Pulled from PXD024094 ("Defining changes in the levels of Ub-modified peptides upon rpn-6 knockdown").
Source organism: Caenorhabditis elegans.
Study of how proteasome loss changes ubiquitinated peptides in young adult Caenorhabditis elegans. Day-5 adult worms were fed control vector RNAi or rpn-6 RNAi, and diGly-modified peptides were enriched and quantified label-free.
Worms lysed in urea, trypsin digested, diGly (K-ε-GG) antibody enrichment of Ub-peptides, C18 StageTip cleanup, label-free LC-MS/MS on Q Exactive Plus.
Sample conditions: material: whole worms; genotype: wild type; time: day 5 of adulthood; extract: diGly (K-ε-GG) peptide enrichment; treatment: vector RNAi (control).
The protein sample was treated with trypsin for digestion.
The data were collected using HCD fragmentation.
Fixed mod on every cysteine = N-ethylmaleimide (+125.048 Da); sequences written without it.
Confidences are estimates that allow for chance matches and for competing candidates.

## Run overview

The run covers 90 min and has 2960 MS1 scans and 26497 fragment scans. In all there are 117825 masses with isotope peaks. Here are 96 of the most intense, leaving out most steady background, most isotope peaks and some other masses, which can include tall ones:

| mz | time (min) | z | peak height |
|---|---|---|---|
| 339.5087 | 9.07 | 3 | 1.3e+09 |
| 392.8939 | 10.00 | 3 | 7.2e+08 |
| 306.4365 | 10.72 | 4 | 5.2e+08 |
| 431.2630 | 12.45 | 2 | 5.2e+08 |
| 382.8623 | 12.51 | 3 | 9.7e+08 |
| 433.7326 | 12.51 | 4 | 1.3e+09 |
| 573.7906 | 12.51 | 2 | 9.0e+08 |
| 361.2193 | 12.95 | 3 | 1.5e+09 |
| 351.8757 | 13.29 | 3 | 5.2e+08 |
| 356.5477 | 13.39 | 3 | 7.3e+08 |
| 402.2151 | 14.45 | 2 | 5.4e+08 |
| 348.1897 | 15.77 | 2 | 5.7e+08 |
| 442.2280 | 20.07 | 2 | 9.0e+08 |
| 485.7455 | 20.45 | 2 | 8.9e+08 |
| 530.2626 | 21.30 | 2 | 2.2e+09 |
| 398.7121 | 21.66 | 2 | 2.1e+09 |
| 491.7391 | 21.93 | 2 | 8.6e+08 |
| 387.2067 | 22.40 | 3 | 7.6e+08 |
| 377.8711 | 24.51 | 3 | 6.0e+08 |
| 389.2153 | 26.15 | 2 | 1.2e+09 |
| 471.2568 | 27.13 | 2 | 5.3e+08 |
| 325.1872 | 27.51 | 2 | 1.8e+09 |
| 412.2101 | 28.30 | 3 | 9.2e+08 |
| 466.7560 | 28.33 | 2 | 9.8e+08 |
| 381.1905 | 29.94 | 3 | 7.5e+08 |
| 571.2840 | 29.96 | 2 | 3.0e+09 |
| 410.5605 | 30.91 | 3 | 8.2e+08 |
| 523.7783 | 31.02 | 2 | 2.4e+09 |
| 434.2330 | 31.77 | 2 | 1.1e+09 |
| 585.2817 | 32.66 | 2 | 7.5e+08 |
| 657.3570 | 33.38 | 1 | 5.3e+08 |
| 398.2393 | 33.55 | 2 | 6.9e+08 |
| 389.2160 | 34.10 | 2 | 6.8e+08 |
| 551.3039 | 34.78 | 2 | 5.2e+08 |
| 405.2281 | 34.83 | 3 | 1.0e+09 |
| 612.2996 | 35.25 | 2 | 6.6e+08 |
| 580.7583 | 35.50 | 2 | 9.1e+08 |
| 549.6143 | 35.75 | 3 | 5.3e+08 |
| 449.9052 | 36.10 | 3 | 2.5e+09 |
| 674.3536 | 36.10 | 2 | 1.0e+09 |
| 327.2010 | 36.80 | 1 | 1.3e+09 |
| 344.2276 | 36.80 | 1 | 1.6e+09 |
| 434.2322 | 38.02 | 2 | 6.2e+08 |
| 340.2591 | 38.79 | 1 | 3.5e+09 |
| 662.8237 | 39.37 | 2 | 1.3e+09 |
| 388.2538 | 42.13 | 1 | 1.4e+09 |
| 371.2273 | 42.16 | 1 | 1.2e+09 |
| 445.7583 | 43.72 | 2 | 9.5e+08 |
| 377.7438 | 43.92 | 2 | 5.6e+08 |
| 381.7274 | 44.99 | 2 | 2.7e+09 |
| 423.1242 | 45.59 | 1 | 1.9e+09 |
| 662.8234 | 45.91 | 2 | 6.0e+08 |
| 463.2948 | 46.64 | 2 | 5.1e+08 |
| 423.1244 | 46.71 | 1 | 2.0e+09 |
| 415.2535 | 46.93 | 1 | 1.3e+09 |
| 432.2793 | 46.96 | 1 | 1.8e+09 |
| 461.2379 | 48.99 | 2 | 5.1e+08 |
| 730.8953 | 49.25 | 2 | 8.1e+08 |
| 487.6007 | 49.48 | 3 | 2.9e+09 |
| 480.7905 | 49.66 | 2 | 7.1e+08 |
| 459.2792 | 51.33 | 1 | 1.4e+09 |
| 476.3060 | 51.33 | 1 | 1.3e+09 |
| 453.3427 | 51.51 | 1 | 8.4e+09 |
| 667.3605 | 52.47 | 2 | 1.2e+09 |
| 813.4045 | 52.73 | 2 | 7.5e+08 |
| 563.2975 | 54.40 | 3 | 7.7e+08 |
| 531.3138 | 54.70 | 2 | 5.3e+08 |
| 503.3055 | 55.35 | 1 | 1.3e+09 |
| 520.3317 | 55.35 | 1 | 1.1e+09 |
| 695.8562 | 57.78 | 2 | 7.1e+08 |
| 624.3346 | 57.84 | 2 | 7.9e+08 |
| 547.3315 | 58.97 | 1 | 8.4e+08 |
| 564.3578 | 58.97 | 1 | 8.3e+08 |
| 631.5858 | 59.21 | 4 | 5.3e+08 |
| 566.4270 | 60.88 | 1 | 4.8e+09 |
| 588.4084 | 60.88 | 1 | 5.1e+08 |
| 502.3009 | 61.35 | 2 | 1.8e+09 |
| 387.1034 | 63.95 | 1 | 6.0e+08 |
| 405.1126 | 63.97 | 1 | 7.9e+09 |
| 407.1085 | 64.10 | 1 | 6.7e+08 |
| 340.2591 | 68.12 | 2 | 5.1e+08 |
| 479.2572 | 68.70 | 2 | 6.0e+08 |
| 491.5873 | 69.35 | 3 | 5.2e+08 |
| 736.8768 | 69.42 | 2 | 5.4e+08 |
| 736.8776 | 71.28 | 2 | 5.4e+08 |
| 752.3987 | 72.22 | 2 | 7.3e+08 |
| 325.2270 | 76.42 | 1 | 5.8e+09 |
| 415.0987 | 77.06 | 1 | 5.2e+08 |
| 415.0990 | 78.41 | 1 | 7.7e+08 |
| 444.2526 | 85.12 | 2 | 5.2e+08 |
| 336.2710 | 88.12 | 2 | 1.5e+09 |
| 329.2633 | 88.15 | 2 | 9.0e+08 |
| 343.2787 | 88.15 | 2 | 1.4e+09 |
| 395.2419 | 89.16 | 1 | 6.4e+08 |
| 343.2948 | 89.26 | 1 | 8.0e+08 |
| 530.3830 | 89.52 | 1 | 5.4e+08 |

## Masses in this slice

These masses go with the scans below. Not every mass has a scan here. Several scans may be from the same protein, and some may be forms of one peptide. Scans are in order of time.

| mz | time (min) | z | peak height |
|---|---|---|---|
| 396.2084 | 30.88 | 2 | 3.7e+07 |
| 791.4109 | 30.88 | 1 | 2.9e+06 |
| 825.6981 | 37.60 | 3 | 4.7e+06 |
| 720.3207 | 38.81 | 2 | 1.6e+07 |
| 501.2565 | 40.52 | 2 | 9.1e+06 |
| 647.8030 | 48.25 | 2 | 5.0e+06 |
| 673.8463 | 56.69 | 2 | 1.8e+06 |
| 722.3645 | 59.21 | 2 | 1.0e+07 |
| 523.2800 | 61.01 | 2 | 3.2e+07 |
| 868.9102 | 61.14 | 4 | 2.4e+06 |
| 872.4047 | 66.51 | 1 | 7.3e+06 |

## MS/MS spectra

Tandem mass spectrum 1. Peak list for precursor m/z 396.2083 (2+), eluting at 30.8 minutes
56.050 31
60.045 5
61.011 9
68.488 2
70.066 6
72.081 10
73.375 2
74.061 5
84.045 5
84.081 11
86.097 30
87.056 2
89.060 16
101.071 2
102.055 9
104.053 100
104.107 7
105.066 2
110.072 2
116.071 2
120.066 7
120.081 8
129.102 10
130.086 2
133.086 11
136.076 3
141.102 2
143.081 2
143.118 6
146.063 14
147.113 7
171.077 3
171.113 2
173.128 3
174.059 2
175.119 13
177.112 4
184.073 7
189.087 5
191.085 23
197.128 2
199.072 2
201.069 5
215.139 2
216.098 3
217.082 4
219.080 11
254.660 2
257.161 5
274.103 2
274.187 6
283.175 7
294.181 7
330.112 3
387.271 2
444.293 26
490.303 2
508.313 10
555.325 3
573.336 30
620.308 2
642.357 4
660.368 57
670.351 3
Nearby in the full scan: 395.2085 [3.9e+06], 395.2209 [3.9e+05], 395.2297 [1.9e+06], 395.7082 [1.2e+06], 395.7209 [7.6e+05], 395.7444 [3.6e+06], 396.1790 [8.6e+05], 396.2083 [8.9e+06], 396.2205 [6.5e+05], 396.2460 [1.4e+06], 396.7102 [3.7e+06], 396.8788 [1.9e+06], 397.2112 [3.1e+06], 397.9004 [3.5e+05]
Candidate: MSEGIVR
Estimated probability: 99%
Other candidates: -
What each peak is: y(1) 175.119 | y(2) 274.187 | y(3) 387.271 | y(4) 444.293 | y(5) 573.336 | y(6) 660.368 | b(2) 219.080 | y(2)-17 257.161 | y(5)-18 555.325 | y(6)-18 642.357 | b(2)-18 201.069 | b(3)-18 330.112 | a(2) 191.085 | int. GI-28 143.118 | int. GI 171.113 | int. SE-28 189.087 | int. SE-18 199.072 | int. SE 217.082 | int. SEG 274.103 | S immonium 60.045 | V immonium 72.081 | E-18 immonium 84.045 | L/I immonium 86.097 | E immonium 102.055 | M immonium 104.053

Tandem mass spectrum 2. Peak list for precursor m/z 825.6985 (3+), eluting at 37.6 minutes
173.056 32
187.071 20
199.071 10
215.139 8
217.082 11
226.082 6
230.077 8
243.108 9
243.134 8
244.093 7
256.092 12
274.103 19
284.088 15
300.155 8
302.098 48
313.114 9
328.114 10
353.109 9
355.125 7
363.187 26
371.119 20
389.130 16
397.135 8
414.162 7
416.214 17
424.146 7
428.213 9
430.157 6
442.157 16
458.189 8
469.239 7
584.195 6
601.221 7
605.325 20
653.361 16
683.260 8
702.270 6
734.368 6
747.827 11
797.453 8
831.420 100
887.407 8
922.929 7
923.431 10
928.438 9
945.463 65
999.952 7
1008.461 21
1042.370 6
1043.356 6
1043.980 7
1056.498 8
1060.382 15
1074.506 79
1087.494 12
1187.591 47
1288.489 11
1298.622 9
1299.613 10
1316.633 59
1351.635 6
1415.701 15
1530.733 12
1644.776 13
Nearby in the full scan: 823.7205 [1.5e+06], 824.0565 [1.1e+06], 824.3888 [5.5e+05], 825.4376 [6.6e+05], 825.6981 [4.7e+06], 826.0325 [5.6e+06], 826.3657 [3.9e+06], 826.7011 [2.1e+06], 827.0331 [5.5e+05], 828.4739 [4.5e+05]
Candidate: DGESAGNAENDVEIENPEK[+114.0429]SEK
Estimated probability: 99%
Other candidates: -
What each peak is: y(3) 363.187 | y(4) 605.325 | y(5) 734.368 | y(6) 831.420 | y(6)^2 416.214 | y(7) 945.463 | y(8) 1074.506 | y(9) 1187.591 | y(10) 1316.633 | y(11) 1415.701 | y(12) 1530.733 | y(13) 1644.776 | y(14)^2 887.407 | y(15)^2 922.929 | y(17)^2 1008.461 | y(18)^2 1043.980 | y(19)^2 1087.494 | b(2) 173.056 | b(3) 302.098 | b(4) 389.130 | b(8) 702.270 | b(11) 1060.382 | b(13) 1288.489 | y(7)-17 928.438 | y(8)-18 1056.498 | y(10)-18 1298.622 | y(10)-17 1299.613 | y(17)-17^2 999.952 | b(3)-18 284.088 | b(4)-18 371.119 | b(5)-18 442.157 | b(11)-18 1042.370 | b(11)-17 1043.356 | a(3) 274.103 | int. GE 187.071 | int. ES-18 199.071 | int. EI-28 215.139 | int. ES 217.082 | int. EN-18 226.082 | int. ND 230.077 | int. AGN 243.108 | int. EI 243.134 | int. EN 244.093 | int. AEND 430.157 | int. ENDV 458.189 | int. PEK[+114.0429] 469.239 | y(15)^2 13C 923.431

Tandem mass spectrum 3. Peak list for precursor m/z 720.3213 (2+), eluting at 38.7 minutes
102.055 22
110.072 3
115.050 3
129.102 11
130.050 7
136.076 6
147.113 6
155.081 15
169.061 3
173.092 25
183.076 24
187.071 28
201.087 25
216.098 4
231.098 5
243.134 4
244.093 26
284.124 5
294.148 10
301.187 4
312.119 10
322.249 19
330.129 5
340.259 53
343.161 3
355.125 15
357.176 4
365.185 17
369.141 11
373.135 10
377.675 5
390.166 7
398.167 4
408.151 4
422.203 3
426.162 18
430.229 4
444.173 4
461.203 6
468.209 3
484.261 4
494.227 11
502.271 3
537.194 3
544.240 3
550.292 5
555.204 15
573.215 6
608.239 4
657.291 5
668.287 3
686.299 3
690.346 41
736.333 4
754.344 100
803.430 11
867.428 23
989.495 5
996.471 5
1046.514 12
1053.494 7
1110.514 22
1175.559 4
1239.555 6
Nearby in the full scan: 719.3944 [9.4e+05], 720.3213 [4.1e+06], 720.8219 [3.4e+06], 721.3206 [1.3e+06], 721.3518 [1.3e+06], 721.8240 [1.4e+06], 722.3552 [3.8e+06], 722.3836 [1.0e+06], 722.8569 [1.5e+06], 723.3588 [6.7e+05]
Candidate: EAEGGELPYEAM[+15.9949]K
Estimated probability: 99%
Other candidates: -
What each peak is: y(1) 147.113 | y(2) 294.148 | y(3) 365.185 | y(4) 494.227 | y(5) 657.291 | y(6) 754.344 | y(6)^2 377.675 | y(7) 867.428 | y(8) 996.471 | y(9) 1053.494 | y(10) 1110.514 | y(11) 1239.555 | b(2) 201.087 | b(3) 330.129 | b(5) 444.173 | b(6) 573.215 | b(7) 686.299 | y(1)-18 129.102 | y(3)-64 301.187 | y(4)-64 430.229 | y(6)-64 690.346 | y(6)-18 736.333 | y(7)-64 803.430 | y(9)-64 989.495 | y(10)-64 1046.514 | y(11)-64 1175.559 | b(2)-18 183.076 | b(3)-18 312.119 | b(4)-18 369.141 | b(5)-18 426.162 | b(6)-18 555.204 | b(7)-18 668.287 | a(1) 102.055 | a(2) 173.092 | int. GG 115.050 | int. EG-18 169.061 | int. EG 187.071 | int. EL 243.134 | int. EGG 244.093 | int. GGEL 357.176 | int. EGGE 373.135 | int. PYE 390.166 | int. PYEA 461.203 | int. PYEAM[+15.9949] 608.239 | Y immonium 136.076

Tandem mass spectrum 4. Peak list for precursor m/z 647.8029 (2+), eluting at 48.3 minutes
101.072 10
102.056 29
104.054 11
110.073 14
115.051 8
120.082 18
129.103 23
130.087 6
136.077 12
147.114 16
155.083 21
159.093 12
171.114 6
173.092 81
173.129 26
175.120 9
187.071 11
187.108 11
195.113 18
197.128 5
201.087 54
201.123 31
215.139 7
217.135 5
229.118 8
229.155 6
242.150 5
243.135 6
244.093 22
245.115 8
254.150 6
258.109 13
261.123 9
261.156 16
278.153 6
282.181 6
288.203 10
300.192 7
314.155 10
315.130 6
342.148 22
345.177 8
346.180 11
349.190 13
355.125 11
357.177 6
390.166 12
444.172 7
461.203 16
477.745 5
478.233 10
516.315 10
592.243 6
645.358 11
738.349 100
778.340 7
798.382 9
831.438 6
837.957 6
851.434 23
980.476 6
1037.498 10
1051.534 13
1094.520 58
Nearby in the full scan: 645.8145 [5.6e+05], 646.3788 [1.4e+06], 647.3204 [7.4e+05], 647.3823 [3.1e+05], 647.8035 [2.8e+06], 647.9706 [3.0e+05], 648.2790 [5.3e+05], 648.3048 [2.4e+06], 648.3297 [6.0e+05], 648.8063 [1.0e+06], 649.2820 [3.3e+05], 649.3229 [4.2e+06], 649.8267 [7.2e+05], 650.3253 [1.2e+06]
Against scan 3, this peptide measures about 145.04 Da lighter. Shared peaks include scan 3's y(1). Shifted by that mass: scan 3's y(4) to 349.190 (y(3) here), y(8) to 851.434 (y(7) here), y(11) to 1094.520 (y(10) here).
Candidate: AEGGELPYEAMK
Estimated probability: 99%
Other candidates: -
What each peak is: y(1) 147.114 | y(2) 278.153 | y(3) 349.190 | y(4) 478.233 | y(6) 738.349 | y(7) 851.434 | y(8) 980.476 | y(9) 1037.498 | y(10) 1094.520 | b(2) 201.087 | b(3) 258.109 | b(4) 315.130 | b(5) 444.172 | y(1)-18 129.103 | y(1)-17 130.087 | y(2)-17 261.123 | y(4)-17 461.203 | a(2) 173.092 | int. GG 115.051 | int. EG 187.071 | int. EL-28 215.139 | int. EL 243.135 | int. EGG 244.093 | int. GGEL 357.177 | int. PYE 390.166 | int. PYEAM 592.243 | E immonium 102.056 | M immonium 104.054 | Y immonium 136.077

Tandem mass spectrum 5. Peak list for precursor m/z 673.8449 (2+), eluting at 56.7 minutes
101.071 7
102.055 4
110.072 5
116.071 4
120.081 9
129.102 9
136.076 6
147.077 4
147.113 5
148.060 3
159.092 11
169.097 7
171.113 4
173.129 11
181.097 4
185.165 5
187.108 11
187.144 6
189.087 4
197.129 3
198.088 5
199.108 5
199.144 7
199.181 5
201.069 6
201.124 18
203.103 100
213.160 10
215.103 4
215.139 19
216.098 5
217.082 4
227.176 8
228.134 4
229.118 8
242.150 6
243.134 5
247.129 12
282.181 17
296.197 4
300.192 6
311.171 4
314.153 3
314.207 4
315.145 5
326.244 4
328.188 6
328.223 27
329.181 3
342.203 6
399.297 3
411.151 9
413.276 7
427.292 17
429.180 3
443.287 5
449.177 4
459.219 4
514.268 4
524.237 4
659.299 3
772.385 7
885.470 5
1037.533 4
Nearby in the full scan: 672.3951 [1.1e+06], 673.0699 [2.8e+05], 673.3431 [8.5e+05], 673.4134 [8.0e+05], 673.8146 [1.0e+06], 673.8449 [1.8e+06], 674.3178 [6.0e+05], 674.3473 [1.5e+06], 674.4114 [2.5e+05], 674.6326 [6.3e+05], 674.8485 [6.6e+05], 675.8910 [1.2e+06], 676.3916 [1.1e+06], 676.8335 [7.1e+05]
Candidate: SEK[+114.0429]AEILQSLD
Estimated probability: 80%
Other candidates: something else (20%)
What each peak is: y(2) 247.129 | b(2) 217.082 | b(3) 459.219 | b(5) 659.299 | b(6) 772.385 | b(7) 885.470 | y(2)-18 229.118 | a(2) 189.087 | Q immonium 101.071 | E immonium 102.055

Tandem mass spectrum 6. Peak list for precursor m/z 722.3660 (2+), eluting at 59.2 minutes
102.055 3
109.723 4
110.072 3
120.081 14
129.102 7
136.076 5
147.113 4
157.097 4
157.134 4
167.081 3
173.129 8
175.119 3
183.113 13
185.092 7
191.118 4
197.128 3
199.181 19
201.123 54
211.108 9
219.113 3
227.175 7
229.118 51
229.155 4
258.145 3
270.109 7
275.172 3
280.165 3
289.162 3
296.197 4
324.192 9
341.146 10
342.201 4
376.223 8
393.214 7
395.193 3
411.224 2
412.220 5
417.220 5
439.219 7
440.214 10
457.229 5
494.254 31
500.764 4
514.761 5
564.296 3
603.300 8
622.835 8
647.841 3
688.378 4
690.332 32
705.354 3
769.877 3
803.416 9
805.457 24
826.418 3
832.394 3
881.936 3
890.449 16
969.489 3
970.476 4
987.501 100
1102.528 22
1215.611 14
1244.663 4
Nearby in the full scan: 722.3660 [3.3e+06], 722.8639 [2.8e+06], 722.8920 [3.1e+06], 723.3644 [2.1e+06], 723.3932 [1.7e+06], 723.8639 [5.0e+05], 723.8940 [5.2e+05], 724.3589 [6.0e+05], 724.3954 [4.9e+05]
Candidate: EVLDPSISWQNR
Estimated probability: 99%
Other candidates: -
What each peak is: y(1) 175.119 | y(2) 289.162 | y(3) 417.220 | y(4) 603.300 | y(5) 690.332 | y(6) 803.416 | y(7) 890.449 | y(8) 987.501 | y(8)^2 494.254 | y(9) 1102.528 | y(10) 1215.611 | b(2) 229.118 | b(3) 342.201 | b(4) 457.229 | y(8)-18 969.489 | y(8)-17 970.476 | b(2)-18 211.108 | b(3)-18 324.192 | b(4)-18 439.219 | a(1) 102.055 | a(2) 201.123 | int. PS-28 157.097 | int. PS-18 167.081 | int. PS 185.092

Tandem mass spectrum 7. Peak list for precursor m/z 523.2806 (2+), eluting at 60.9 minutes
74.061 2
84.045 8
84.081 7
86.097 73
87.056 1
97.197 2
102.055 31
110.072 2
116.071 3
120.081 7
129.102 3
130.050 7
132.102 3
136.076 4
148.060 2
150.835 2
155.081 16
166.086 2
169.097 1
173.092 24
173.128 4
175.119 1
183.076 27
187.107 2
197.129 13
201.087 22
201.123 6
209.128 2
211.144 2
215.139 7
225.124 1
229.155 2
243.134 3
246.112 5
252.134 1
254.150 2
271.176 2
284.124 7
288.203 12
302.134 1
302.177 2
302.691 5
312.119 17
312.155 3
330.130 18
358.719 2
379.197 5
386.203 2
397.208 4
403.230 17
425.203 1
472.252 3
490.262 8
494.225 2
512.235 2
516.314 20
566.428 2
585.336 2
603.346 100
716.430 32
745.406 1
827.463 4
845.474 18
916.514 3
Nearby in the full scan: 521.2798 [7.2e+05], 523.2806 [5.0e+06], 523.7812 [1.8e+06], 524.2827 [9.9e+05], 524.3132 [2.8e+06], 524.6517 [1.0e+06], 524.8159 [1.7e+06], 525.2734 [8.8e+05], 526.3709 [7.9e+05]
Candidate: EAEISLDRL
Estimated probability: 99%
Other candidates: -
What each peak is: y(1) 132.102 | y(2) 288.203 | y(3) 403.230 | y(4) 516.314 | y(5) 603.346 | y(5)^2 302.177 | y(6) 716.430 | y(6)^2 358.719 | y(7) 845.474 | y(8) 916.514 | b(2) 201.087 | b(3) 330.130 | y(2)-17 271.176 | y(3)-17 386.203 | y(5)-18 585.336 | y(7)-18 827.463 | b(2)-18 183.076 | b(3)-18 312.119 | b(4)-18 425.203 | b(5)-18 512.235 | a(1) 102.055 | a(2) 173.092 | a(3) 302.134 | int. IS-28 173.128 | int. IS 201.123 | int. EI-28 215.139 | int. EI-18 225.124 | int. EI 243.134 | int. SLDR 472.252 | E-18 immonium 84.045 | L/I immonium 86.097

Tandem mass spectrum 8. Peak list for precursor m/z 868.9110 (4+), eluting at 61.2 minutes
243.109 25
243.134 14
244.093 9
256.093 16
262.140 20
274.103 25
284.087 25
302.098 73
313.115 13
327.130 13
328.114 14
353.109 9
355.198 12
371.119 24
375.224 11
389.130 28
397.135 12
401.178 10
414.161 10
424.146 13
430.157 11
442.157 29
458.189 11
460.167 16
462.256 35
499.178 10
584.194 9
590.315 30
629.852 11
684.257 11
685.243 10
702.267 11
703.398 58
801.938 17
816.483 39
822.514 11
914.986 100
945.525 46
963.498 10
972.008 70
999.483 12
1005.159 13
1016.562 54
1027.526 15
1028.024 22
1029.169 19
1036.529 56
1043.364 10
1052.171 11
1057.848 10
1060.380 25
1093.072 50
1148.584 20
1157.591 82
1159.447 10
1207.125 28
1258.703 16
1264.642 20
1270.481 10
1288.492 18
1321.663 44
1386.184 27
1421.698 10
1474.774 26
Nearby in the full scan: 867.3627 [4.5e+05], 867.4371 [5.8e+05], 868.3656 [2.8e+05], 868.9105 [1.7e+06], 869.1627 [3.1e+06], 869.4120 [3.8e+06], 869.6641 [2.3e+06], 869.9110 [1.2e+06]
Compared with scan 2, this peptide measures about 997.54 Da heavier. Recurring here: scan 2's b(3), b(4), b(8), b(11) and b(13). Shifted by that mass, divided by the ion's charge: scan 2's y(6)^2 to 914.986 (y(15)^2 here), y(14)^2 to 1386.184 (y(23)^2 here), y(15)^2 to 1421.698 (y(24)^2 here).
Candidate: DGESAGNAENDVEIENPEKSEK[+114.0429]AEILQSLDK
Estimated probability: 99%
Other candidates: -
What each peak is: y(2) 262.140 | y(3) 375.224 | y(4) 462.256 | y(5) 590.315 | y(6) 703.398 | y(7) 816.483 | y(8) 945.525 | y(9) 1016.562 | y(10) 1258.703 | y(10)^2 629.852 | y(12) 1474.774 | y(13)^2 801.938 | y(15)^2 914.986 | y(16)^2 972.008 | y(17)^2 1036.529 | y(18)^2 1093.072 | y(19)^2 1157.591 | y(20)^2 1207.125 | y(21)^2 1264.642 | y(22)^2 1321.663 | y(23)^2 1386.184 | y(24)^2 1421.698 | y(26)^3 1005.159 | y(28)^3 1057.848 | b(3) 302.098 | b(4) 389.130 | b(5) 460.167 | b(8) 702.267 | b(11) 1060.380 | b(12) 1159.447 | b(13) 1288.492 | y(16)-17^2 963.498 | y(17)-18^2 1027.526 | y(17)-17^2 1028.024 | y(19)-18^2 1148.584 | b(3)-18 284.087 | b(4)-18 371.119 | b(5)-18 442.157 | b(6)-18 499.178 | b(8)-18 684.257 | b(8)-17 685.243 | b(11)-17 1043.364 | b(13)-18 1270.481 | a(3) 274.103 | int. AGN 243.109 | int. EI 243.134 | int. EN 244.093 | int. PEK 355.198 | int. AEND 430.157 | int. ENDV 458.189

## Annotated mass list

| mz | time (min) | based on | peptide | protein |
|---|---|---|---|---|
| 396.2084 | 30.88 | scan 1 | MSEGIVR | unc-87 |
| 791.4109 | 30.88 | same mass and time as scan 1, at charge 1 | MSEGIVR | unc-87 |
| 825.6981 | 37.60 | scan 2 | DGESAGNAENDVEIENPEK[+114.0429]SEK | Ubiquitin carboxyl-terminal hydrolase (Q9N370) |
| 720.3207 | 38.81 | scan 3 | EAEGGELPYEAM[+15.9949]K | unc-87 |
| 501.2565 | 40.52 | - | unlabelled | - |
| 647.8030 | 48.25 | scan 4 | AEGGELPYEAMK | unc-87 |
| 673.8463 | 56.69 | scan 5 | SEK[+114.0429]AEILQSLD (uncertain) | Ubiquitin carboxyl-terminal hydrolase (Q9N370), if the peptide is right |
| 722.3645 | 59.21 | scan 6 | EVLDPSISWQNR | unc-87 |
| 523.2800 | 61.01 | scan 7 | EAEISLDRL | unc-87 |
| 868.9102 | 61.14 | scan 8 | DGESAGNAENDVEIENPEKSEK[+114.0429]AEILQSLDK | Ubiquitin carboxyl-terminal hydrolase (Q9N370) |
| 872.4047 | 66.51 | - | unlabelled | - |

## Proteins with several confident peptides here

- Scans 1, 3, 4, 6 and 7: 5 peptides of Protein unc-87 (unc-87, P37806). These scans cover residues 333-339, 455-466, 499-511 and 557-565 of its 565 residues.
- Scans 2 and 8: 2 peptides of Ubiquitin carboxyl-terminal hydrolase (CELE_Y55F3AM.9, Q9N370). These scans cover residues 5-35 of its 379 residues. Scan 5 may belong here too.